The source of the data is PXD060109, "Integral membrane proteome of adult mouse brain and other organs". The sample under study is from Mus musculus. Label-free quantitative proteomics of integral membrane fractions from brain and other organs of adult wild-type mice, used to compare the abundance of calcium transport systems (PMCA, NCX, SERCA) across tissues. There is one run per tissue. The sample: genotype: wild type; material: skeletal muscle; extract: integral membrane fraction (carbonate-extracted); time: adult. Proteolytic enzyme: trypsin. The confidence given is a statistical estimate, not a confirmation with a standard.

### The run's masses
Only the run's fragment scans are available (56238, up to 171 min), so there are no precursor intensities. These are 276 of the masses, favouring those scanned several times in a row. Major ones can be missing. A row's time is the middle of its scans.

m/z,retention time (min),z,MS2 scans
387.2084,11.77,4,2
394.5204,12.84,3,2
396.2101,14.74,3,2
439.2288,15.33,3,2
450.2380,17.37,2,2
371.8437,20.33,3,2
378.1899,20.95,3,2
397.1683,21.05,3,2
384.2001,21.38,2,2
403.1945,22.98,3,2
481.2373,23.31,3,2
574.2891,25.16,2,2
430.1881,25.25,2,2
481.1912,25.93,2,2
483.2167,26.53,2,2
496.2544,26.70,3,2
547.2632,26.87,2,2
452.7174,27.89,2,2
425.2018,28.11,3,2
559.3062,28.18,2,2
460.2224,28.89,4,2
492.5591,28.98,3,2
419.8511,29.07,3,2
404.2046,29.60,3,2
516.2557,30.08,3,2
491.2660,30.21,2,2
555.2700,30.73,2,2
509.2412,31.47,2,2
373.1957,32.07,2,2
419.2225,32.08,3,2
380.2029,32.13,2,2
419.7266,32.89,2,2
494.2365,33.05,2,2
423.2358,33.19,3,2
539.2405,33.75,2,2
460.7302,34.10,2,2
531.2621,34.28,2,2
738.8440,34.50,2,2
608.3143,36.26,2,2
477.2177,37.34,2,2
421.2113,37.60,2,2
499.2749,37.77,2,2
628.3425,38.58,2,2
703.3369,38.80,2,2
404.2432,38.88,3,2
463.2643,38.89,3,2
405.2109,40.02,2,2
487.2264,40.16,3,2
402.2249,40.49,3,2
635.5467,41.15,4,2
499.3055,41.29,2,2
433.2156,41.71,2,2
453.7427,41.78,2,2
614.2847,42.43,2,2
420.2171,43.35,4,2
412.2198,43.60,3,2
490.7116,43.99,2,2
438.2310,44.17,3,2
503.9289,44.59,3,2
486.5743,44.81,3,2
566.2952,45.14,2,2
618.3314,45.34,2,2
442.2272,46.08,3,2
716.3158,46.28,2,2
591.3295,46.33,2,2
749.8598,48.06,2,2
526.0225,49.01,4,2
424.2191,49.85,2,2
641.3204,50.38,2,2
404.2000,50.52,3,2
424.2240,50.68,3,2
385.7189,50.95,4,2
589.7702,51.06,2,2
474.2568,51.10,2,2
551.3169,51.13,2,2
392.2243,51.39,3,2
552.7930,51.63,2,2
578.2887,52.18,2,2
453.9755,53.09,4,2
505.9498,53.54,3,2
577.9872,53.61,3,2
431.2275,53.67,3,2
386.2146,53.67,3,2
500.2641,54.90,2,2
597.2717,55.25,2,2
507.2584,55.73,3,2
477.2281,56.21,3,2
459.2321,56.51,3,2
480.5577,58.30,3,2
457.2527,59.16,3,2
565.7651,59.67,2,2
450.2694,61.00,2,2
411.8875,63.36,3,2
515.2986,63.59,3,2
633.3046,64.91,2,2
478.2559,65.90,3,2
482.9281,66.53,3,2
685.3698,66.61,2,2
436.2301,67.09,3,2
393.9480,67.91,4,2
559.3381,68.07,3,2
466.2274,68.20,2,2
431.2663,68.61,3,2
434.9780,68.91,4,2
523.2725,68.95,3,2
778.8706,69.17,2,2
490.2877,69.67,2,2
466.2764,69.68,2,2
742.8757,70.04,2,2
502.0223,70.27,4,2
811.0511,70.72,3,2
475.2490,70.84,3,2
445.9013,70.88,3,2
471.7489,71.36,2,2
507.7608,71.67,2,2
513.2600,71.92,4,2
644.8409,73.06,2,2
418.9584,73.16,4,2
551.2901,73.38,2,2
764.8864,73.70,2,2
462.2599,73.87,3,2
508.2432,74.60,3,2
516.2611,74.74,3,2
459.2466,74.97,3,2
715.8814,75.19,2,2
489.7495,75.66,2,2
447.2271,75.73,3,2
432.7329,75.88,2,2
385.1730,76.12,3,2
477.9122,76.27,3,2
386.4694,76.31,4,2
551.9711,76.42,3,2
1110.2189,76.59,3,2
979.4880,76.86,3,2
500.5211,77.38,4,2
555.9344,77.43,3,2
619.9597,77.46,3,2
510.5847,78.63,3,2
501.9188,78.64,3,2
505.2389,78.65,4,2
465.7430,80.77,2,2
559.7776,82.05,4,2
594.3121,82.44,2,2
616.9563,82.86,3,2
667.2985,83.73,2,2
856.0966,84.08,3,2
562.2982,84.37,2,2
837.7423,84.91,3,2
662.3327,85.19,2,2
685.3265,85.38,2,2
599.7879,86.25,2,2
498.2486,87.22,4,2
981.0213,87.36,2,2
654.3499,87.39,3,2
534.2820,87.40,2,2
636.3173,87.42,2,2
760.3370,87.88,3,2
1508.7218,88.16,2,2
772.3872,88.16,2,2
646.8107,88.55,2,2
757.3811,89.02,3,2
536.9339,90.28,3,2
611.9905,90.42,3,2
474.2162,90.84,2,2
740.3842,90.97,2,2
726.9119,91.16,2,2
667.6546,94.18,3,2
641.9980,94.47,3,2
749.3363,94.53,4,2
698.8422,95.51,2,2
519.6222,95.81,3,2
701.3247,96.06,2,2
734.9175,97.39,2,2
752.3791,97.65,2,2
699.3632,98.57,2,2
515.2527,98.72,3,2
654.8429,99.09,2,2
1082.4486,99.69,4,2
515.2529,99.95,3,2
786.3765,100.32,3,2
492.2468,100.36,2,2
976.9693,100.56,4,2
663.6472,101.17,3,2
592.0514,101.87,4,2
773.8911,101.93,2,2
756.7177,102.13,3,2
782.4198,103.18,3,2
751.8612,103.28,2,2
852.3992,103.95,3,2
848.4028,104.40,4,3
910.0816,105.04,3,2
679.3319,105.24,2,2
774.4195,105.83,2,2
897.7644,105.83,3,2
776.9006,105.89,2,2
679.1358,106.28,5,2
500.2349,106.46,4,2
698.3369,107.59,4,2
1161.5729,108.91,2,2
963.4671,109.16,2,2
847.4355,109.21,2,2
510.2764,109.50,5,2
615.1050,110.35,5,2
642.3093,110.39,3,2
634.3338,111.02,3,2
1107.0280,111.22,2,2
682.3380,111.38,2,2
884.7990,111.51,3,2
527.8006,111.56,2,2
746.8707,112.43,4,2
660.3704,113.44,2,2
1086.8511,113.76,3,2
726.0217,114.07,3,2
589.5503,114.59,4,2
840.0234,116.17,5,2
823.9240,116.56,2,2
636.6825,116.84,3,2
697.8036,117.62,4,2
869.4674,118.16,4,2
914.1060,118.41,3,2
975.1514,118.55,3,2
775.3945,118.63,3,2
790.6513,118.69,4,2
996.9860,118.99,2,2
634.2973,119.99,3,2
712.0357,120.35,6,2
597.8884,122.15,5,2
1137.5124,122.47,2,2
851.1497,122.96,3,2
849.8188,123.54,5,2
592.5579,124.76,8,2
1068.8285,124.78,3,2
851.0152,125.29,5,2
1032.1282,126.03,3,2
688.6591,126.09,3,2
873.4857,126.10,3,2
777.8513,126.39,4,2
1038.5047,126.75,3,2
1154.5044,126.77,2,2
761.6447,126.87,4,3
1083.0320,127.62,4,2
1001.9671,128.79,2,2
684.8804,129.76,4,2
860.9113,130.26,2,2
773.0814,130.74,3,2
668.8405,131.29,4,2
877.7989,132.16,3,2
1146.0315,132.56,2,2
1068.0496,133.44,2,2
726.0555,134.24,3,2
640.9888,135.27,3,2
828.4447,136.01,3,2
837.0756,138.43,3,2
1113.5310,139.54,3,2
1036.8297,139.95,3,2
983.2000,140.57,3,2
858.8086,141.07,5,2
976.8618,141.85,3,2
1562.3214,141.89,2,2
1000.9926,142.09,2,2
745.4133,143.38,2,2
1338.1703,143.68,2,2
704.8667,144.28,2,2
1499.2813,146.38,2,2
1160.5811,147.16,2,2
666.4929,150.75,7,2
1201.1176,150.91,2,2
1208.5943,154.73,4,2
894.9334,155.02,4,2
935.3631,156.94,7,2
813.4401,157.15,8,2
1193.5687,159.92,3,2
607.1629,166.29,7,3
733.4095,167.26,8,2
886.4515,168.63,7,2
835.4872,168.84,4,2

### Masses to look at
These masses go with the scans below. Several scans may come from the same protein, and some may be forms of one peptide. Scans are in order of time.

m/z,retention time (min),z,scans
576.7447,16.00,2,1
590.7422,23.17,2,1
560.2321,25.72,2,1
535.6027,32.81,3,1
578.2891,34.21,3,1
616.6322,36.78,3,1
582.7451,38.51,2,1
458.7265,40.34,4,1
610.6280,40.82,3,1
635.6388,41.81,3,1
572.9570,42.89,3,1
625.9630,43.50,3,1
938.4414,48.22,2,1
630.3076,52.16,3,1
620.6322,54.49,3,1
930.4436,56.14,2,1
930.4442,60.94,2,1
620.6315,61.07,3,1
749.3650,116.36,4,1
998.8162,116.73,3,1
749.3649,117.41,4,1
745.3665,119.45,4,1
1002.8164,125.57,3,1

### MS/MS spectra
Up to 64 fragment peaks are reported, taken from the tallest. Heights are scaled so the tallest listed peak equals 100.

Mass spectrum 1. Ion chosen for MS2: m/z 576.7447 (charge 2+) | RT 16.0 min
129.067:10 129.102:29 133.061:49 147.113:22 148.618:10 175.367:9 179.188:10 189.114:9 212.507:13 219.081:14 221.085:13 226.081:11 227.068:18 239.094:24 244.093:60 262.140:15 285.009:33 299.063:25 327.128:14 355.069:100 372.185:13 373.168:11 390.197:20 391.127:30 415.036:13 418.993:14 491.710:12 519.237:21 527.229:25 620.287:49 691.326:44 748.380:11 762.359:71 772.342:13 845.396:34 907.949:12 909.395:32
Leading candidate: DQM(ox)AATEQDK (0.99)
From: Sarcoplasmic/endoplasmic reticulum calcium ATPase 1 (Atp2a1, Q8R429)
Fragment annotation: 129.102 y1-18; 147.113 y1; 219.081 M(ox)A internal; 226.081 b2-18; 227.068 b2-17; 244.093 b2; 262.140 y2; 327.128 b3-64; 372.185 y3-18; 373.168 y3-17; 390.197 y3; 391.127 b3; 519.237 y4; 620.287 y5; 691.326 y6; 762.359 y7; 845.396 y8-64; 909.395 y8

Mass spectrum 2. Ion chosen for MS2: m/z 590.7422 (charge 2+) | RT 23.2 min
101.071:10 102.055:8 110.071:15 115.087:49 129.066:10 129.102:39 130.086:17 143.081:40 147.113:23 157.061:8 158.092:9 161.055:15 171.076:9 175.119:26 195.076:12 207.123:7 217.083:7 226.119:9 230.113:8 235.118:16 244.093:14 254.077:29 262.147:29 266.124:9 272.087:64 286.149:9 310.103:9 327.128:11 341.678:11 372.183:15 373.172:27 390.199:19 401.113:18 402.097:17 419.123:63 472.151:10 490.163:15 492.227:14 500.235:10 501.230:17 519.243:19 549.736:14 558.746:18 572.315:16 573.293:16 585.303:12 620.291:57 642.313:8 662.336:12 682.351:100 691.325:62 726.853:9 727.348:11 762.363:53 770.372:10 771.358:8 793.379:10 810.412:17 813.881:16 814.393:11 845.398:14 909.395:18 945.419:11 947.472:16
Compared with scan 1, the neutral mass is about 28.00 Da heavier. The peaks in common include that scan's y1, y3, y4, y5, y6, y7 and y8. Moved by the same mass: scan 1's b2 to 272.087, b3 to 419.123.
Leading candidate: (fo)-DQM(ox)AATEQDK (0.75)
From: Sarcoplasmic/endoplasmic reticulum calcium ATPase 1 (Atp2a1, Q8R429), if the peptide is right
Fragment annotation: 101.071 immonium Q; 102.055 immonium E; 115.087 AA-28 internal; 129.102 y1-18; 130.086 y1-17; 143.081 AA internal; 147.113 y1; 244.093 a2; 254.077 b2-18; 272.087 b2; 372.183 y3-18; 373.172 y3-17; 390.199 y3; 401.113 b3-18; 402.097 b3-17; 419.123 b3; 472.151 b4-18; 490.163 b4; 501.230 y4-18; 519.243 y4; 558.746 precursor-64(2+); 620.291 y5; 691.325 y6; 762.363 y7; 845.398 y8-64; 909.395 y8

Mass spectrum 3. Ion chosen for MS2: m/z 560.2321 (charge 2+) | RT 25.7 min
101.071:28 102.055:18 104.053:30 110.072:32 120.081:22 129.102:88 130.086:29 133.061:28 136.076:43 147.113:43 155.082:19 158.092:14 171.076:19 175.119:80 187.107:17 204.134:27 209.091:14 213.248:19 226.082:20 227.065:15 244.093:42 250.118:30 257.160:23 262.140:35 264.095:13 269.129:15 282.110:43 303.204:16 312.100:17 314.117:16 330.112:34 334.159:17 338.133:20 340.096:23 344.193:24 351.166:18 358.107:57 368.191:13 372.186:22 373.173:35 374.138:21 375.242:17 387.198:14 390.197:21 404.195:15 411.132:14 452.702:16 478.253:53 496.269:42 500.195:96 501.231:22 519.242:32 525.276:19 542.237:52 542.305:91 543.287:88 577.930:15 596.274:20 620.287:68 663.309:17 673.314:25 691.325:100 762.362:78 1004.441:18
Leading candidate: no peptide assigned

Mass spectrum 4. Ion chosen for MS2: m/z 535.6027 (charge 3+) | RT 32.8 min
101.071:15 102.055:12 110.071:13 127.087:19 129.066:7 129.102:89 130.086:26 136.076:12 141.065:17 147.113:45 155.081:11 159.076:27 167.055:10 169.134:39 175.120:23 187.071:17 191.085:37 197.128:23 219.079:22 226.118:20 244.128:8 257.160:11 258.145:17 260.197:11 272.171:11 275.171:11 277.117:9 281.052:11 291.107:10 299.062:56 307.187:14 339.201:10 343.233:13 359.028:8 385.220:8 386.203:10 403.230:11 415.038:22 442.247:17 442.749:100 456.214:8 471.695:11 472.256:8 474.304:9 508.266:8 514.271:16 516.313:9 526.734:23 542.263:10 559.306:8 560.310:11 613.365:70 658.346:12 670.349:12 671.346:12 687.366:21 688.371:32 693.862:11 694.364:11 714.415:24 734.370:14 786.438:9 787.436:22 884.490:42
Leading candidate: M(ox)AATEQDKTPLQQK (0.99)
From: Sarcoplasmic/endoplasmic reticulum calcium ATPase 1 (Atp2a1, Q8R429)
Fragment annotation: 101.071 immonium Q; 102.055 immonium E; 129.102 y1-18; 130.086 y1-17; 147.113 y1; 155.081 b2-64; 191.085 a2; 219.079 b2; 226.118 b3-64; 244.128 AAT internal; 257.160 y2-18; 258.145 y2-17; 275.171 y2; 307.187 y5(2+); 339.201 PLQ internal; 385.220 y3-18; 386.203 y3-17; 403.230 y3; 514.271 precursor-64(3+); 516.313 y4; 613.365 y5; 658.346 y11(2+); 693.862 y12(2+); 694.364 y12(2+) isotope; 714.415 y6

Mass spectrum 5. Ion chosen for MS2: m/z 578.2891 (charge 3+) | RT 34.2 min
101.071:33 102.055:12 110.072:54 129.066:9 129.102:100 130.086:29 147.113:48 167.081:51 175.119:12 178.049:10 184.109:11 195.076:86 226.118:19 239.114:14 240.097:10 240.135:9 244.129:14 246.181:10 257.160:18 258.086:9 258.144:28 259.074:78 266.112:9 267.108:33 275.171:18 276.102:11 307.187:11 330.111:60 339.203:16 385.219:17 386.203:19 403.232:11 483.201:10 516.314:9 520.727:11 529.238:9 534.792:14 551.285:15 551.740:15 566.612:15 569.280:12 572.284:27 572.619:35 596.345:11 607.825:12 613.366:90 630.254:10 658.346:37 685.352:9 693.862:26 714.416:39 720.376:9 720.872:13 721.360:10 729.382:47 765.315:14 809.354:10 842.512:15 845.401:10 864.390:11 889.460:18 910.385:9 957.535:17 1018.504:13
Compared with scan 4, this peptide measures about 128.06 Da heavier. Shared peaks include scan 4's y2, y3, y4, y5, y5(2+), y6, y11(2+) and y12(2+).
Leading candidate: QM(ox)AATEQDKTPLQQK (0.99)
From: Sarcoplasmic/endoplasmic reticulum calcium ATPase 1 (Atp2a1, Q8R429)
Fragment annotation: 101.071 a1; 102.055 immonium E; 129.102 y1-18; 130.086 y1-17; 147.113 y1; 244.129 DK internal; 257.160 y2-18; 258.144 y2-17; 259.074 b2-17; 275.171 y2; 276.102 b2; 307.187 y5(2+); 330.111 b3-17; 339.203 PLQ internal; 385.219 y3-18; 386.203 y3-17; 403.232 y3; 516.314 y4; 534.792 y9-17(2+); 551.740 b10-18(2+); 572.284 precursor-18(3+); 572.619 precursor-17(3+); 596.345 y5-17; 607.825 y10(2+); 613.366 y5; 630.254 b6-18; 658.346 y11(2+); 685.352 y12-17(2+); 693.862 y12(2+); 714.416 y6; 720.376 y13-18(2+); 720.872 y13-17(2+); 729.382 y13(2+); 842.512 y7; 957.535 y8

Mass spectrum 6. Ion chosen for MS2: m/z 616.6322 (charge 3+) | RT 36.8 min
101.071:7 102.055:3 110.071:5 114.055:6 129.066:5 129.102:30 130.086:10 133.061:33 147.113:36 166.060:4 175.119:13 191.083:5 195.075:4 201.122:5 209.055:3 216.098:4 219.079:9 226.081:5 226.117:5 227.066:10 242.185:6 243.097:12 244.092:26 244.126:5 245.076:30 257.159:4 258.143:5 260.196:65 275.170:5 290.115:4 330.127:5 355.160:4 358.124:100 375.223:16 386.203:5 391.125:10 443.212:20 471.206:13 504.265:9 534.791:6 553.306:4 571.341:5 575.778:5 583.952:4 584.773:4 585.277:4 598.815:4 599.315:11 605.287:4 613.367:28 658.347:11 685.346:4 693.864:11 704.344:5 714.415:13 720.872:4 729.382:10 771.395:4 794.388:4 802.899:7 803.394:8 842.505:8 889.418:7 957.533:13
Relative to scan 5, this peptide measures about 115.03 Da heavier. The peaks in common include scan 5's y2, y5, y6, y7, y8, y11(2+), y12(2+) and y13(2+). Moved by the same mass: that scan's b2 to 391.125 (b3 here).
Leading candidate: DQM(ox)AATEQDKTPLQQK (0.99)
From: Sarcoplasmic/endoplasmic reticulum calcium ATPase 1 (Atp2a1, Q8R429)
Fragment annotation: 101.071 immonium Q; 102.055 immonium E; 129.102 y1-18; 130.086 y1-17; 147.113 y1; 216.098 a2; 226.081 b2-18; 226.117 AAT-18 internal; 227.066 b2-17; 244.092 b2; 244.126 AAT internal; 257.159 y2-18; 258.143 y2-17; 275.170 y2; 290.115 M(ox)AA internal; 386.203 y3-17; 391.125 b3; 534.791 y9-17(2+); 598.815 y10-18(2+); 599.315 y10-17(2+); 613.367 y5; 658.347 y11(2+); 685.346 y12-17(2+); 693.864 y12(2+); 714.415 y6; 720.872 y13-17(2+); 729.382 y13(2+); 794.388 y14-17(2+); 802.899 y14(2+); 803.394 y14(2+) isotope; 842.505 y7; 957.533 y8

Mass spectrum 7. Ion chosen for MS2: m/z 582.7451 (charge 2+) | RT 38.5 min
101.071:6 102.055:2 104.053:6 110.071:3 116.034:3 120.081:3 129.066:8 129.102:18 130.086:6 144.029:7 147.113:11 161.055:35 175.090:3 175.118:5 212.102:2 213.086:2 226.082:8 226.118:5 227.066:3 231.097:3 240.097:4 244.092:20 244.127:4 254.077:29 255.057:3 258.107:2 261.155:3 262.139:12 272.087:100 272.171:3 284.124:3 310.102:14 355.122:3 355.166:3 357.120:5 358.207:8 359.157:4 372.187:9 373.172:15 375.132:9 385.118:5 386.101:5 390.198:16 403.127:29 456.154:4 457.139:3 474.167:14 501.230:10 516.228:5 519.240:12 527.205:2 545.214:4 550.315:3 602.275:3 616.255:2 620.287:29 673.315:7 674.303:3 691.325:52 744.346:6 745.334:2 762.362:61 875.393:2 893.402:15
Relative to scan 1, this peptide measures about 12.00 Da heavier. Recurring here: that scan's y1, y2, y3, y4, y5, y6 and y7. Moved by the same mass: that scan's b3 to 403.127.
Leading candidate: (fo)-DQMAATEQDK (0.80)
From: Sarcoplasmic/endoplasmic reticulum calcium ATPase 1 (Atp2a1, Q8R429), if the peptide is right
Fragment annotation: 101.071 immonium Q; 102.055 immonium E; 104.053 immonium M; 116.034 a1; 129.102 y1-18; 130.086 y1-17; 144.029 b1; 147.113 y1; 213.086 TE-18 internal; 231.097 TE internal; 240.097 EQ-18 internal; 244.092 a2; 244.127 y2-18; 254.077 b2-18; 258.107 EQ internal; 262.139 y2; 272.087 b2; 359.157 TEQ internal; 372.187 y3-18; 373.172 y3-17; 375.132 a3; 385.118 b3-18; 386.101 b3-17; 390.198 y3; 403.127 b3; 456.154 b4-18; 457.139 b4-17; 474.167 b4; 501.230 y4-18; 519.240 y4; 602.275 y5-18; 620.287 y5; 673.315 y6-18; 674.303 y6-17; 691.325 y6; 744.346 y7-18; 745.334 y7-17; 762.362 y7; 875.393 y8-18; 893.402 y8

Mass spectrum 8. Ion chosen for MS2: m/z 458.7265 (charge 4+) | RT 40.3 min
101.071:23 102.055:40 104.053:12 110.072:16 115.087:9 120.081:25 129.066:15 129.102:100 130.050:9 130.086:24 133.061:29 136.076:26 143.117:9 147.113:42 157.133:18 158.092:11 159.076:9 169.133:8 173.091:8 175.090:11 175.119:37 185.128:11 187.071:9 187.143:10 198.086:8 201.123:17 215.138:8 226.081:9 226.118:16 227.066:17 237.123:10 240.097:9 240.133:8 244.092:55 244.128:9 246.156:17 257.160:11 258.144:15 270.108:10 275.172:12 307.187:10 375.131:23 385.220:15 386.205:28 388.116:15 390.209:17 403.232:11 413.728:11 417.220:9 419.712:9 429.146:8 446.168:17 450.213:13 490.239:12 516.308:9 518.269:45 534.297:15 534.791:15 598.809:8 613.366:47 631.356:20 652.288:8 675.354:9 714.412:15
Relative to scan 6, this peptide measures about 16.00 Da lighter. The peaks in common include that scan's b2, y1, y2, y5 and y6. Shifted by that mass: that scan's b3 to 375.131.
Leading candidate: DQMAATEQDKTPLQQK (0.99)
From: Sarcoplasmic/endoplasmic reticulum calcium ATPase 1 (Atp2a1, Q8R429)
Fragment annotation: 101.071 immonium Q; 102.055 immonium E; 104.053 immonium M; 129.102 y1-18; 130.086 y1-17; 147.113 y1; 226.081 b2-18; 226.118 AAT-18 internal; 227.066 b2-17; 244.092 b2; 244.128 AAT internal; 257.160 y2-18; 258.144 y2-17; 275.172 y2; 307.187 y5(2+); 375.131 b3; 385.220 y3-18; 386.205 y3-17; 403.232 y3; 429.146 b4-17; 446.168 b4; 516.308 y4; 534.297 y9-18(2+); 534.791 y9-17(2+); 598.809 y10-18(2+); 613.366 y5; 714.412 y6

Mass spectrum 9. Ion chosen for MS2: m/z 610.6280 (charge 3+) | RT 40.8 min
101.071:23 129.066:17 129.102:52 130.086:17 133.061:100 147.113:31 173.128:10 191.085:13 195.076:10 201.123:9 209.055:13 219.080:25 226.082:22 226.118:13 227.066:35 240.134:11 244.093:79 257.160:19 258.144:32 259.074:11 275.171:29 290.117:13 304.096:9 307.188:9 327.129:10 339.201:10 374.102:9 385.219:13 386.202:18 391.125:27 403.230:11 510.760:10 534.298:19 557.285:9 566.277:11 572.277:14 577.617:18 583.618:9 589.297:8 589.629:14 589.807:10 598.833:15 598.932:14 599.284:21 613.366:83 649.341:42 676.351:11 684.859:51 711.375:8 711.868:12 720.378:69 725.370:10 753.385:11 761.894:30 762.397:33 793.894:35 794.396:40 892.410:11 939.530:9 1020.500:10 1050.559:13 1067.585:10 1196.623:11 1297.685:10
Against scan 6, the neutral mass is about 18.01 Da lighter. The peaks in common include scan 6's b2, b3, y1, y2 and y5. Moved by the same mass, divided by the ion's charge: that scan's y8 to 939.530, y11(2+) to 649.341, y12(2+) to 684.859, y13(2+) to 720.378, y14(2+) to 793.894.
Leading candidate: DQM(ox)AATEQD(-h2o)KTPLQQK (0.65); else DQM(ox)AATEQDKT(-h2o)PLQQK (0.25)
From: Sarcoplasmic/endoplasmic reticulum calcium ATPase 1 (Atp2a1, Q8R429)
Fragment annotation (first sequence): 101.071 immonium Q; 129.102 y1-18; 130.086 y1-17; 147.113 y1; 191.085 M(ox)A-28 internal; 219.080 M(ox)A internal; 226.082 b2-18; 226.118 D(-h2o)K internal; 227.066 b2-17; 244.093 b2; 257.160 y2-18; 258.144 y2-17; 275.171 y2; 290.117 M(ox)AA internal; 307.188 y5(2+); 327.129 b3-64; 339.201 PLQ internal; 374.102 b3-17; 385.219 y3-18; 386.202 y3-17; 391.125 b3; 403.230 y3; 534.298 y9(2+); 589.297 precursor-64(3+); 589.629 precursor-64(3+) isotope; 589.807 y10-18(2+); 613.366 y5; 649.341 y11(2+); 676.351 y12-17(2+); 684.859 y12(2+); 711.375 y13-18(2+); 711.868 y13-17(2+); 720.378 y13(2+); 761.894 y14-64(2+); 762.397 y14-64(2+) isotope; 793.894 y14(2+); 794.396 y14(2+) isotope; 939.530 y8; 1050.559 y9-17; 1067.585 y9; 1196.623 y10; 1297.685 y11

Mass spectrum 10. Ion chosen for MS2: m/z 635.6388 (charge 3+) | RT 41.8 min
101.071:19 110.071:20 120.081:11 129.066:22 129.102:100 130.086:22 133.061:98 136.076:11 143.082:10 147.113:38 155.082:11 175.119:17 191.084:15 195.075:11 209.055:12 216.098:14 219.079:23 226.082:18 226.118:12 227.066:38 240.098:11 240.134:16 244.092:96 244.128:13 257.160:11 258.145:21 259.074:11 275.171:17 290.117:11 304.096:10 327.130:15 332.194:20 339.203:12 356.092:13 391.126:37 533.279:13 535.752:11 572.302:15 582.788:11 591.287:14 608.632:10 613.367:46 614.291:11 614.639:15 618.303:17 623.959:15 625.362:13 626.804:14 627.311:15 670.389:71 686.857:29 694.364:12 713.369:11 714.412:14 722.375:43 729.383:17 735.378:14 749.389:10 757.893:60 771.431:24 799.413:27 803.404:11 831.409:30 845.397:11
Compared with scan 6, this peptide measures about 57.02 Da heavier. Recurring here: scan 6's b2, b3, y1, y2, y5 and y6. Shifted by that mass, divided by the ion's charge: scan 6's y11(2+) to 686.857, y12(2+) to 722.375, y13(2+) to 757.893, y14(2+) to 831.409.
Leading candidate: DQM(ox)AATEQDK(cam)TPLQQK (0.50); else DQM(ox)AATE(cam)QDKTPLQQK (0.10); else DQM(ox)AATEQD(cam)KTPLQQK (0.10)
From: Sarcoplasmic/endoplasmic reticulum calcium ATPase 1 (Atp2a1, Q8R429), if the peptide is right
Fragment annotation (first sequence): 101.071 immonium Q; 129.102 y1-18; 130.086 y1-17; 147.113 y1; 216.098 a2; 226.082 b2-18; 226.118 AAT-18 internal; 227.066 b2-17; 244.092 b2; 244.128 AAT internal; 257.160 y2-18; 258.145 y2-17; 275.171 y2; 290.117 M(ox)AA internal; 327.130 b3-64; 339.203 PLQ internal; 391.126 b3; 613.367 y5; 686.857 y11(2+); 713.369 y12-18(2+); 714.412 y6; 722.375 y12(2+); 757.893 y13(2+); 799.413 y14-64(2+); 831.409 y14(2+)

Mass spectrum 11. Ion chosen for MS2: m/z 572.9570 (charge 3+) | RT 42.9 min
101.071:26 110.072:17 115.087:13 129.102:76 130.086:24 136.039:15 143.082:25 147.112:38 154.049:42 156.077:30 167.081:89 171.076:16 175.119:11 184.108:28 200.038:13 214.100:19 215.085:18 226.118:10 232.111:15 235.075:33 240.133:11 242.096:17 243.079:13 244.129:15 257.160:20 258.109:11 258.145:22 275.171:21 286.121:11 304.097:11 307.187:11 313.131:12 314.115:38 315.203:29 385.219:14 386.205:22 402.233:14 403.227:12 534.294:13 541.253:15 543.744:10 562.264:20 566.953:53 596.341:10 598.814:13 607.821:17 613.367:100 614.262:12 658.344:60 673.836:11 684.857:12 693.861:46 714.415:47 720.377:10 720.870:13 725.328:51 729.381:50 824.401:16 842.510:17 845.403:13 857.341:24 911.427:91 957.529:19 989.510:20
Against scan 5, this peptide measures about 16.00 Da lighter. The peaks in common include that scan's y5(2+), y6, y7, y8, y10(2+), y11(2+), y12(2+) and y13(2+).
Leading candidate: QMAATEQDKTPLQQK (0.99)
From: Sarcoplasmic/endoplasmic reticulum calcium ATPase 1 (Atp2a1, Q8R429)
Fragment annotation: 101.071 a1; 115.087 AA-28 internal; 129.102 y1-18; 130.086 y1-17; 143.082 AA internal; 147.112 y1; 232.111 a2; 242.096 b2-18; 243.079 b2-17; 244.129 DK internal; 257.160 y2-18; 258.109 EQ internal; 258.145 y2-17; 275.171 y2; 307.187 y5(2+); 313.131 b3-18; 314.115 b3-17; 385.219 y3-18; 386.205 y3-17; 403.227 y3; 534.294 y9-18(2+); 543.744 b10-18(2+); 566.953 precursor-18(3+); 596.341 y5-17; 598.814 y10-18(2+); 607.821 y10(2+); 613.367 y5; 614.262 b6-18; 658.344 y11(2+); 684.857 y12-18(2+); 693.861 y12(2+); 714.415 y6; 720.377 y13-18(2+); 720.870 y13-17(2+); 729.381 y13(2+); 842.510 y7; 857.341 b8-18; 957.529 y8

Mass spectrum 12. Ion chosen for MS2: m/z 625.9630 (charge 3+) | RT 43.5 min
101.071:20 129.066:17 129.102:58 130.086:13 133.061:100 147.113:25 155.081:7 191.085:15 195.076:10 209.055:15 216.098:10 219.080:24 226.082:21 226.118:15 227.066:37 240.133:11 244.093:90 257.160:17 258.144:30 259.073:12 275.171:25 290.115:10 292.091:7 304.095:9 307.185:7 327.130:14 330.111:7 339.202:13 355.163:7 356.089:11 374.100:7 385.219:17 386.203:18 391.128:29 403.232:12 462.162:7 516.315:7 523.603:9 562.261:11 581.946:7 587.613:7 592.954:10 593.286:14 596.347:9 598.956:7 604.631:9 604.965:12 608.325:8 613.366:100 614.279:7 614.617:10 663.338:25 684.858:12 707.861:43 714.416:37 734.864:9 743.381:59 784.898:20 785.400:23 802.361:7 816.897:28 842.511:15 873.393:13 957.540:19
Against scan 6, this peptide measures about 27.99 Da heavier. The peaks in common include scan 6's b2, b3, y1, y2, y5, y6, y7 and y8. Moved by the same mass, divided by the ion's charge: scan 6's y12(2+) to 707.861, y13(2+) to 743.381, y14(2+) to 816.897.
Leading candidate: DQM(ox)AAT(fo)EQDKTPLQQK (0.85)
From: Sarcoplasmic/endoplasmic reticulum calcium ATPase 1 (Atp2a1, Q8R429)
Fragment annotation: 101.071 immonium Q; 129.102 y1-18; 130.086 y1-17; 147.113 y1; 191.085 M(ox)A-28 internal; 216.098 a2; 219.080 M(ox)A internal; 226.082 b2-18; 227.066 b2-17; 244.093 b2; 257.160 y2-18; 258.144 y2-17; 275.171 y2; 290.115 M(ox)AA internal; 307.185 y5(2+); 327.130 b3-64; 339.202 PLQ internal; 374.100 b3-17; 385.219 y3-18; 386.203 y3-17; 391.128 b3; 403.232 y3; 462.162 b4; 516.315 y4; 604.631 precursor-64(3+); 604.965 precursor-64(3+) isotope; 613.366 y5; 663.338 y11-18(2+); 707.861 y12(2+); 714.416 y6; 734.864 y13-17(2+); 743.381 y13(2+); 784.898 y14-64(2+); 785.400 y14-64(2+) isotope; 816.897 y14(2+); 842.511 y7; 957.540 y8

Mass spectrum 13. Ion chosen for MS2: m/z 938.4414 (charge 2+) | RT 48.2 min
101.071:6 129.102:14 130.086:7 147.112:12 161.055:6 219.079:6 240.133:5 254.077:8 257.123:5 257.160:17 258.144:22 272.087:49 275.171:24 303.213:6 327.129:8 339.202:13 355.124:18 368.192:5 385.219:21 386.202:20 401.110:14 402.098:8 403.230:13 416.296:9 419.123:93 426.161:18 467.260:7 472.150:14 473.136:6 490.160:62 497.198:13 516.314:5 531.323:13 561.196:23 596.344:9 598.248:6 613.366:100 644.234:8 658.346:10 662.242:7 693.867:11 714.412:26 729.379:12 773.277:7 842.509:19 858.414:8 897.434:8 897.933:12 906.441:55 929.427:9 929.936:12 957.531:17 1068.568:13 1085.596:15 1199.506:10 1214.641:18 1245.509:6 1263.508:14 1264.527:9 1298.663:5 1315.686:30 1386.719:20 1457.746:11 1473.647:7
The same neutral mass as scan 12, in a different charge state, but 5 min later. A modification may sit on another residue here, which would move the fragments between the two sites. Shared peaks include that scan's y1, y2, y3, y4, y5, y6, y7 and y8.
Leading candidate: (fo)-DQM(ox)AATEQDKTPLQQK (0.85)
From: Sarcoplasmic/endoplasmic reticulum calcium ATPase 1 (Atp2a1, Q8R429)
Fragment annotation: 101.071 immonium Q; 129.102 y1-18; 130.086 y1-17; 147.112 y1; 219.079 M(ox)A internal; 254.077 b2-18; 257.123 QQ internal; 257.160 y2-18; 258.144 y2-17; 272.087 b2; 275.171 y2; 339.202 PLQ internal; 355.124 b3-64; 385.219 y3-18; 386.202 y3-17; 401.110 b3-18; 402.098 b3-17; 403.230 y3; 419.123 b3; 426.161 b4-64; 467.260 PLQQ internal; 472.150 b4-18; 473.136 b4-17; 490.160 b4; 497.198 b5-64; 516.314 y4; 561.196 b5; 596.344 y5-17; 598.248 b6-64; 613.366 y5; 644.234 b6-18; 658.346 y11(2+); 662.242 b6; 693.867 y12(2+); 714.412 y6; 729.379 y13(2+); 773.277 b7-18; 842.509 y7; 858.414 y15-17(2+); 906.441 precursor-64(2+); 929.427 precursor-18(2+); 929.936 precursor-17(2+); 957.531 y8; 1068.568 y9-17; 1085.596 y9; 1214.641 y10; 1245.509 b11-18; 1263.508 b11; 1298.663 y11-17; 1315.686 y11; 1386.719 y12; 1457.746 y13; 1473.647 b13

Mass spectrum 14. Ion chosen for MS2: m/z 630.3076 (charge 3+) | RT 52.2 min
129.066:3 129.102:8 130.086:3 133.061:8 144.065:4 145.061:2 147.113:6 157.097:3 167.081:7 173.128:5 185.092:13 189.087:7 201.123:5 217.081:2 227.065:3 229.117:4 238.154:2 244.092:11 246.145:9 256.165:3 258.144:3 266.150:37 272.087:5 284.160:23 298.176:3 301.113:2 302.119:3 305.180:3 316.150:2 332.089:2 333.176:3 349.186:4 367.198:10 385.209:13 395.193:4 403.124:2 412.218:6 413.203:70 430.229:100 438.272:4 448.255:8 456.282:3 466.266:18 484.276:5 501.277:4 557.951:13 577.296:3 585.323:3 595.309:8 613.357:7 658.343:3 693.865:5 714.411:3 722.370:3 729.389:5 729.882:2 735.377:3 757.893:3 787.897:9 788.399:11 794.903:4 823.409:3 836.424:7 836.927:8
Leading candidate: DQM(cam)AATEQDKTPLQQK (0.20); else DQMAATEQDK(cam)TPLQQK (0.10)
From: Sarcoplasmic/endoplasmic reticulum calcium ATPase 1 (Atp2a1, Q8R429), if the peptide is right
Fragment annotation (first sequence): 129.102 y1-18; 130.086 y1-17; 147.113 y1; 227.065 b2-17; 244.092 b2; 258.144 y2-17; 613.357 y5; 658.343 y11(2+); 693.865 y12(2+); 714.411 y6; 729.389 y13(2+); 823.409 y14(2+)

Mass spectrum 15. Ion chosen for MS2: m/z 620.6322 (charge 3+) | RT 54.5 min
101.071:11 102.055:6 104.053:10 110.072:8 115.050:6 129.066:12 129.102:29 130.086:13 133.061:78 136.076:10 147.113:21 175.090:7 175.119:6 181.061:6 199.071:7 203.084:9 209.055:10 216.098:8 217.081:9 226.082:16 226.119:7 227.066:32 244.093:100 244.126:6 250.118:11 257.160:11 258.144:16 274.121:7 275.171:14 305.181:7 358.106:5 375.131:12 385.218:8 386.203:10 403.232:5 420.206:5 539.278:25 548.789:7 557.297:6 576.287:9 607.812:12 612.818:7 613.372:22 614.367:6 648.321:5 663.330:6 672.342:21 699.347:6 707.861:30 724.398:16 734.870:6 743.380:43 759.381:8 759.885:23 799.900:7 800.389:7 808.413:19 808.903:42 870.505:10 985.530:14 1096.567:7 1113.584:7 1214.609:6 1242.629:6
Relative to scan 12, this peptide measures about 15.99 Da lighter. Recurring here: that scan's b2, y1, y2, y3, y5, y12(2+) and y13(2+). Moved by the same mass, divided by the ion's charge: that scan's b3 to 375.131, y14(2+) to 808.903.
Leading candidate: DQMAATEQDKT(fo)PLQQK (0.90)
From: Sarcoplasmic/endoplasmic reticulum calcium ATPase 1 (Atp2a1, Q8R429)
Fragment annotation: 101.071 immonium Q; 102.055 immonium E; 104.053 immonium M; 129.102 y1-18; 130.086 y1-17; 147.113 y1; 175.090 MA-28 internal; 203.084 MA internal; 216.098 a2; 226.082 b2-18; 227.066 b2-17; 244.093 b2; 257.160 y2-18; 258.144 y2-17; 274.121 MAA internal; 275.171 y2; 358.106 b3-17; 375.131 b3; 385.218 y3-18; 386.203 y3-17; 403.232 y3; 548.789 y9-17(2+); 557.297 y9(2+); 612.818 y10-18(2+); 613.372 y5; 672.342 y11(2+); 699.347 y12-17(2+); 707.861 y12(2+); 724.398 y6-18; 734.870 y13-17(2+); 743.380 y13(2+); 799.900 y14-18(2+); 800.389 y14-17(2+); 808.903 y14(2+); 870.505 y7; 985.530 y8; 1096.567 y9-17; 1113.584 y9; 1242.629 y10

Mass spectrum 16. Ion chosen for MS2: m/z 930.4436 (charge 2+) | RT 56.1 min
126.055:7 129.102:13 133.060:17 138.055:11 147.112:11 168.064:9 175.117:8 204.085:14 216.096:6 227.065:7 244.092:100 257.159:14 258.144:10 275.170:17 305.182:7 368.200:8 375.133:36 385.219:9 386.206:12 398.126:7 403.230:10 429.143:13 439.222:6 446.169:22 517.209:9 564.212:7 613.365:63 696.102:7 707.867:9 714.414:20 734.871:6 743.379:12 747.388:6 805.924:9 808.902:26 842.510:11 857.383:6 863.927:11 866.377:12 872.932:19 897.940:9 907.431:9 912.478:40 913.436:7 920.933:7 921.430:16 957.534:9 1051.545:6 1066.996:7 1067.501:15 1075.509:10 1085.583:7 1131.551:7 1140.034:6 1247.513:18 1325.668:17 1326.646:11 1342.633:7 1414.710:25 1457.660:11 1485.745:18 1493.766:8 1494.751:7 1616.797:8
The same neutral mass as scan 15, at another charge, but 2 min later. A modification may sit on another residue here, which would move the fragments between the two sites. Recurring here: that scan's b3, y1, y2, y3, y5, y12(2+), y13(2+) and y14(2+).
Leading candidate: DQMAAT(fo)EQDKTPLQQK (0.85)
From: Sarcoplasmic/endoplasmic reticulum calcium ATPase 1 (Atp2a1, Q8R429)
Fragment annotation: 129.102 y1-18; 147.112 y1; 216.096 a2; 227.065 b2-17; 244.092 b2; 257.159 y2-18; 258.144 y2-17; 275.170 y2; 375.133 b3; 385.219 y3-18; 386.206 y3-17; 403.230 y3; 429.143 b4-17; 446.169 b4; 517.209 b5; 613.365 y5; 707.867 y12(2+); 714.414 y6; 734.871 y13-17(2+); 743.379 y13(2+); 808.902 y14(2+); 842.510 y7; 857.383 b15(2+); 863.927 y15-18(2+); 872.932 y15(2+); 921.430 precursor-18(2+); 957.534 y8; 1085.583 y9; 1247.513 b11; 1325.668 y11-18; 1326.646 y11-17; 1414.710 y12; 1457.660 b13; 1485.745 y13; 1616.797 y14

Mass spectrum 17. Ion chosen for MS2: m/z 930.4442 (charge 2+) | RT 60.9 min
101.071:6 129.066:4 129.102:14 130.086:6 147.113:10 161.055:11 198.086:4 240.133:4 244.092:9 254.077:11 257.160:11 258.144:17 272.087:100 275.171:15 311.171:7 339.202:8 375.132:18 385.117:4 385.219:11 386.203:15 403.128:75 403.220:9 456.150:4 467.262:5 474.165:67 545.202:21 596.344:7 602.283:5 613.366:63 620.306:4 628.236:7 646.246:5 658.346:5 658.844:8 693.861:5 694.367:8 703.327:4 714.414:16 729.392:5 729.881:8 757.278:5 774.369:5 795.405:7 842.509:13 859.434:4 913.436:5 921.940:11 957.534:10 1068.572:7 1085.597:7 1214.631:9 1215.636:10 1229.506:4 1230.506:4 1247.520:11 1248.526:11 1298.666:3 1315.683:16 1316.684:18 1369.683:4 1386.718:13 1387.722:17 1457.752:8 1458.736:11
The same neutral mass as scan 15, in a different charge state, but 6 min later. A modification may sit on another residue here, which would move the fragments between the two sites. Recurring here: scan 15's y1, y2 and y5.
Leading candidate: (fo)-DQMAATEQDKTPLQQK (0.90)
From: Sarcoplasmic/endoplasmic reticulum calcium ATPase 1 (Atp2a1, Q8R429)
Fragment annotation: 101.071 immonium Q; 129.102 y1-18; 130.086 y1-17; 147.113 y1; 244.092 a2; 254.077 b2-18; 257.160 y2-18; 258.144 y2-17; 272.087 b2; 275.171 y2; 339.202 PLQ internal; 375.132 a3; 385.117 b3-18; 385.219 y3-18; 386.203 y3-17; 403.128 b3; 456.150 b4-18; 467.262 PLQQ internal; 474.165 b4; 545.202 b5; 596.344 y5-17; 613.366 y5; 628.236 b6-18; 646.246 b6; 658.346 y11(2+); 658.844 y11(2+) isotope; 693.861 y12(2+); 694.367 y12(2+) isotope; 714.414 y6; 757.278 b7-18; 842.509 y7; 957.534 y8; 1068.572 y9-17; 1085.597 y9; 1214.631 y10; 1215.636 y10 isotope; 1229.506 b11-18; 1230.506 b11-18 isotope; 1247.520 b11; 1248.526 b11 isotope; 1298.666 y11-17; 1315.683 y11; 1316.684 y11 isotope; 1369.683 y12-17; 1386.718 y12; 1387.722 y12 isotope; 1457.752 y13

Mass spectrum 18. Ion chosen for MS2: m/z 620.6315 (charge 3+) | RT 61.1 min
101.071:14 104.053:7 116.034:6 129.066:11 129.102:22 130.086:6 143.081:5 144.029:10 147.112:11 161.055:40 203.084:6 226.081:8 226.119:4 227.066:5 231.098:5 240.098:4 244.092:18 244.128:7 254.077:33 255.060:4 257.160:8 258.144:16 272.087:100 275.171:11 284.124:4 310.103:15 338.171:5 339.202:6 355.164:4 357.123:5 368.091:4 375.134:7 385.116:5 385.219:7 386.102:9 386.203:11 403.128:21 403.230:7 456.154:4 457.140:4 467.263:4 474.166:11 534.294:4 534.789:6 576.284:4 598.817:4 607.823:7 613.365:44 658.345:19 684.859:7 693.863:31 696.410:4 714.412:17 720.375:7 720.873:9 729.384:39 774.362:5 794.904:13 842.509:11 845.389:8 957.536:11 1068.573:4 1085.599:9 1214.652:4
The same neutral mass as scan 16, in a different charge state, but 5 min later. A modification may sit on another residue here, which would move the fragments between the two sites. Recurring here: scan 16's y1, y2, y3, y5, y6, y7, y8 and y9.
Leading candidate: (fo)-DQMAATEQDKTPLQQK (0.60)
From: Sarcoplasmic/endoplasmic reticulum calcium ATPase 1 (Atp2a1, Q8R429), if the peptide is right
Fragment annotation: 101.071 immonium Q; 104.053 immonium M; 116.034 a1; 129.102 y1-18; 130.086 y1-17; 143.081 AA internal; 144.029 b1; 147.112 y1; 203.084 MA internal; 231.098 TE internal; 244.092 a2; 244.128 DK internal; 254.077 b2-18; 255.060 b2-17; 257.160 y2-18; 258.144 y2-17; 272.087 b2; 275.171 y2; 339.202 PLQ internal; 375.134 a3; 385.116 b3-18; 385.219 y3-18; 386.102 b3-17; 386.203 y3-17; 403.128 b3; 403.230 y3; 456.154 b4-18; 457.140 b4-17; 467.263 PLQQ internal; 474.166 b4; 534.294 y9-18(2+); 534.789 y9-17(2+); 598.817 y10-18(2+); 607.823 y10(2+); 613.365 y5; 658.345 y11(2+); 684.859 y12-18(2+); 693.863 y12(2+); 696.410 y6-18; 714.412 y6; 720.375 y13-18(2+); 720.873 y13-17(2+); 729.384 y13(2+); 794.904 y14(2+); 842.509 y7; 957.536 y8; 1068.573 y9-17; 1085.599 y9

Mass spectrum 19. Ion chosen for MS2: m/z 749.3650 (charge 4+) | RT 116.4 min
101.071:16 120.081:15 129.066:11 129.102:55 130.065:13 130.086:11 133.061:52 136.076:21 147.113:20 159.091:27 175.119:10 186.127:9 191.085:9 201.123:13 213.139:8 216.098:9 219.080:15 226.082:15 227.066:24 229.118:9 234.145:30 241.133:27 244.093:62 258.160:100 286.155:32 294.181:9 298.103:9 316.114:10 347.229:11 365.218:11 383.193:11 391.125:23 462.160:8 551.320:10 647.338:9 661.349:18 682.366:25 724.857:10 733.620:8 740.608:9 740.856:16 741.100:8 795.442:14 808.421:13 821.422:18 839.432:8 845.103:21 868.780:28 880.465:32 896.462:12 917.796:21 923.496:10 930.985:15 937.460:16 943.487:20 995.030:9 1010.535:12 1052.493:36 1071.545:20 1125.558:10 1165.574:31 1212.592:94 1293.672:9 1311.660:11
Against scan 6, the neutral mass is about 1146.56 Da heavier. Recurring here: scan 6's b2, b3 and y1.
Leading candidate: DQM(ox)AATEQDKTPLQQKLDEFGEQLSK (0.99)
From: Sarcoplasmic/endoplasmic reticulum calcium ATPase 1 (Atp2a1, Q8R429)
Fragment annotation: 101.071 immonium Q; 120.081 immonium F; 129.102 y1-18; 130.086 y1-17; 147.113 y1; 216.098 a2; 226.082 b2-18; 227.066 b2-17; 234.145 y2; 244.093 b2; 347.229 y3; 391.125 b3; 462.160 b4; 647.338 y11(2+); 661.349 y6; 808.421 y7; 821.422 y21(3+); 845.103 y22(3+); 868.780 y23(3+); 880.465 y15(2+); 917.796 y24(3+); 930.985 y16(2+); 937.460 y8; 995.030 y17(2+); 1052.493 y9; 1165.574 y10; 1293.672 y11

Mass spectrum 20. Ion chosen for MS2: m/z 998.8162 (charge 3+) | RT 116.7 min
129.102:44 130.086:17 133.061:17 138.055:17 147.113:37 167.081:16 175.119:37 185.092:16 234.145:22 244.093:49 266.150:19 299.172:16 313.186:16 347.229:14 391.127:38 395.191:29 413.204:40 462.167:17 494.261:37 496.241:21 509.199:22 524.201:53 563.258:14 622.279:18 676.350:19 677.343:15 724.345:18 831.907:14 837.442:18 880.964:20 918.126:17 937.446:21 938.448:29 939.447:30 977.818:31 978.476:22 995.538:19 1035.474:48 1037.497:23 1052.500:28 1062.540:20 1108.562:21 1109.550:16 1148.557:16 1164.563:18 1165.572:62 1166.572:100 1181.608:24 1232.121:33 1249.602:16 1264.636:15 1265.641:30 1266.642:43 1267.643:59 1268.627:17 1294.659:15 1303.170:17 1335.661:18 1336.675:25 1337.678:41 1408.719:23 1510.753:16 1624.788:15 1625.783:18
The same neutral mass as scan 19, at another charge and at about the same time. The peaks in common include scan 19's b2, b3, b4, y1, y2, y3 and y10.
Leading candidate: DQM(ox)AATEQDKTPLQQKLDEFGEQLSK (0.90)
From: Sarcoplasmic/endoplasmic reticulum calcium ATPase 1 (Atp2a1, Q8R429)
Fragment annotation: 129.102 y1-18; 130.086 y1-17; 147.113 y1; 234.145 y2; 244.093 b2; 347.229 y3; 391.127 b3; 462.167 b4; 1165.572 y10

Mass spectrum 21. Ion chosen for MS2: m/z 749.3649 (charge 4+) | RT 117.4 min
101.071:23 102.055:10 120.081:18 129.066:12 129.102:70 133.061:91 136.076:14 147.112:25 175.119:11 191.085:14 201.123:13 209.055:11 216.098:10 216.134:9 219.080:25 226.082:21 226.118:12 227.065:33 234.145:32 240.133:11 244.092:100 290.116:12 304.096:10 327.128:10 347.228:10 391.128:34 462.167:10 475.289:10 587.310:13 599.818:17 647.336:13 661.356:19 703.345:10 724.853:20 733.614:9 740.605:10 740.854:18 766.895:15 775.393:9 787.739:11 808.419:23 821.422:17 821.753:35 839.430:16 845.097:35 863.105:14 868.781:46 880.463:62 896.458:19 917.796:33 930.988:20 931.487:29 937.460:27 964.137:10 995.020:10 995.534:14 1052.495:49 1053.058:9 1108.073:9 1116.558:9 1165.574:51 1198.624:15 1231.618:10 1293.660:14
The same precursor as scan 19. Shared peaks include that scan's y11(2+), y15(2+), y16(2+), y17(2+), y21(3+), y22(3+), y23(3+) and y24(3+).
Leading candidate: DQM(ox)AATEQDKTPLQQKLDEFGEQLSK (0.99)
From: Sarcoplasmic/endoplasmic reticulum calcium ATPase 1 (Atp2a1, Q8R429)
Fragment annotation: 101.071 immonium Q; 102.055 immonium E; 120.081 immonium F; 129.102 y1-18; 147.112 y1; 191.085 M(ox)A-28 internal; 201.123 LS internal; 216.098 a2; 216.134 y2-18; 219.080 M(ox)A internal; 226.082 b2-18; 227.065 b2-17; 234.145 y2; 244.092 b2; 290.116 M(ox)AA internal; 327.128 b3-64; 347.228 y3; 391.128 b3; 462.167 b4; 475.289 y4; 587.310 y15(3+); 647.336 y11(2+); 661.356 y6; 775.393 y13(2+); 787.739 y20(3+); 808.419 y7; 821.422 y21(3+); 821.753 y21(3+) isotope; 845.097 y22(3+); 868.781 y23(3+); 880.463 y15(2+); 917.796 y24(3+); 930.988 y16(2+); 931.487 y16(2+) isotope; 937.460 y8; 995.020 y17(2+); 1052.495 y9; 1108.073 y19-17(2+); 1165.574 y10; 1231.618 y21(2+); 1293.660 y11

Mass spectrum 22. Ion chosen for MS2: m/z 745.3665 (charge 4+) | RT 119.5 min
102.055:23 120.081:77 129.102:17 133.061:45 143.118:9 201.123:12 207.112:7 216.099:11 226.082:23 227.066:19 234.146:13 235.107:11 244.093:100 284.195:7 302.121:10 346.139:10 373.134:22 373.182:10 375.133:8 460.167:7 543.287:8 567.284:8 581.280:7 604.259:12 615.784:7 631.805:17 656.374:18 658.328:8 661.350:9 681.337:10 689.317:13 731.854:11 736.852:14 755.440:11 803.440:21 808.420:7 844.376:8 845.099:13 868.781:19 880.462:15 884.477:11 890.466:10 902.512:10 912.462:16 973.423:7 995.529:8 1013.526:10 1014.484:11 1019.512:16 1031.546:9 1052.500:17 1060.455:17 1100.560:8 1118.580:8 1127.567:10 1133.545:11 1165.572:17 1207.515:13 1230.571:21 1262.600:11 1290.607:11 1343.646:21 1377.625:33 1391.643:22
Against scan 20, this peptide measures about 15.99 Da lighter. Shared peaks include scan 20's b2, y2 and y10. Shifted by that mass: scan 20's b3 to 375.133.
Leading candidate: DQMAATEQDKTPLQQKLDEFGEQLSK (0.90)
From: Sarcoplasmic/endoplasmic reticulum calcium ATPase 1 (Atp2a1, Q8R429)
Fragment annotation: 102.055 immonium E; 120.081 immonium F; 129.102 y1-18; 216.099 a2; 226.082 b2-18; 227.066 b2-17; 234.146 y2; 244.093 b2; 373.134 EQD internal; 375.133 b3; 661.350 y6; 681.337 b18(3+); 808.420 y7; 845.099 y22(3+); 868.781 y23(3+); 880.462 y15(2+); 912.462 y24(3+); 1052.500 y9; 1165.572 y10

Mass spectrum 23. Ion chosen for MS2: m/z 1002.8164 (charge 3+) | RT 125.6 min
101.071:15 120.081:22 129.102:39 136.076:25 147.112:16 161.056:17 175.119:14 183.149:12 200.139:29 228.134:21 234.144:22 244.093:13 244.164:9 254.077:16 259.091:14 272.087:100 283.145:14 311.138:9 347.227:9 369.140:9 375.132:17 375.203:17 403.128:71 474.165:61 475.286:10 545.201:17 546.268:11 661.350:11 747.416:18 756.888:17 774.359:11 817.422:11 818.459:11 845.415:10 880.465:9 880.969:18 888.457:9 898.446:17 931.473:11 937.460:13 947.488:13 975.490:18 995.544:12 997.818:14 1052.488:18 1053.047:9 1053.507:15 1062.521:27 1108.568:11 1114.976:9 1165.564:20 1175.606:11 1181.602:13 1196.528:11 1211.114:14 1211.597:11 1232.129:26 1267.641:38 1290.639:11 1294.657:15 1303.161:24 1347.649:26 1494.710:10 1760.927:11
Compared with scan 22, the neutral mass is about 27.99 Da heavier. Recurring here: scan 22's y2, y6, y9, y10 and y15(2+). Shifted by that mass: that scan's b2 to 272.087, b3 to 403.128.
Leading candidate: (fo)-DQMAATEQDKTPLQQKLDEFGEQLSK (0.90)
From: Sarcoplasmic/endoplasmic reticulum calcium ATPase 1 (Atp2a1, Q8R429)
Fragment annotation: 101.071 immonium Q; 120.081 immonium F; 129.102 y1-18; 147.112 y1; 234.144 y2; 244.093 a2; 254.077 b2-18; 272.087 b2; 347.227 y3; 375.132 a3; 403.128 b3; 474.165 b4; 475.286 y4; 545.201 b5; 661.350 y6; 880.465 y15(2+); 880.969 y15(2+) isotope; 937.460 y8; 1052.488 y9; 1165.564 y10

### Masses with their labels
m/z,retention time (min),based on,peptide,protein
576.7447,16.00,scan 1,DQM(ox)AATEQDK,Atp2a1
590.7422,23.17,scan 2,(fo)-DQM(ox)AATEQDK (uncertain),"Atp2a1, if the peptide is right"
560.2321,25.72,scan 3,not assigned,-
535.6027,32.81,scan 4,M(ox)AATEQDKTPLQQK,Atp2a1
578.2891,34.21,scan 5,QM(ox)AATEQDKTPLQQK,Atp2a1
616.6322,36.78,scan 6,DQM(ox)AATEQDKTPLQQK,Atp2a1
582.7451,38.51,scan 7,(fo)-DQMAATEQDK (uncertain),"Atp2a1, if the peptide is right"
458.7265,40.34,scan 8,DQMAATEQDKTPLQQK,Atp2a1
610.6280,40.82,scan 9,DQM(ox)AATEQD(-h2o)KTPLQQK (site uncertain),Atp2a1
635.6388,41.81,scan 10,DQM(ox)AATEQDK(cam)TPLQQK (uncertain),"Atp2a1, if the peptide is right"
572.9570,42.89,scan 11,QMAATEQDKTPLQQK,Atp2a1
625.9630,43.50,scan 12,DQM(ox)AAT(fo)EQDKTPLQQK,Atp2a1
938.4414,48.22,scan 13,(fo)-DQM(ox)AATEQDKTPLQQK,Atp2a1
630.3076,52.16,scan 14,DQM(cam)AATEQDKTPLQQK (only a guess),"Atp2a1, if the peptide is right"
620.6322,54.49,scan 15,DQMAATEQDKT(fo)PLQQK,Atp2a1
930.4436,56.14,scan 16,DQMAAT(fo)EQDKTPLQQK,Atp2a1
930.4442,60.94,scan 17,(fo)-DQMAATEQDKTPLQQK,Atp2a1
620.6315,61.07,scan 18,(fo)-DQMAATEQDKTPLQQK (uncertain),"Atp2a1, if the peptide is right"
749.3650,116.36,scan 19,DQM(ox)AATEQDKTPLQQKLDEFGEQLSK,Atp2a1
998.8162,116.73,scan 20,DQM(ox)AATEQDKTPLQQKLDEFGEQLSK,Atp2a1
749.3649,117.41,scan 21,DQM(ox)AATEQDKTPLQQKLDEFGEQLSK,Atp2a1
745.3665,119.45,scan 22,DQMAATEQDKTPLQQKLDEFGEQLSK,Atp2a1
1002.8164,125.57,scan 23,(fo)-DQMAATEQDKTPLQQKLDEFGEQLSK,Atp2a1

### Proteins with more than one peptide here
- Scans 1, 4, 5, 6, 8, 9, 11, 12, 13, 15, 16, 17, 19, 20, 21, 22 and 23: 5 peptides of Sarcoplasmic/endoplasmic reticulum calcium ATPase 1 (Atp2a1, Q8R429). These scans cover residues 237-262 of its 994 residues. Scans 2, 7, 10, 14 and 18 may belong here too.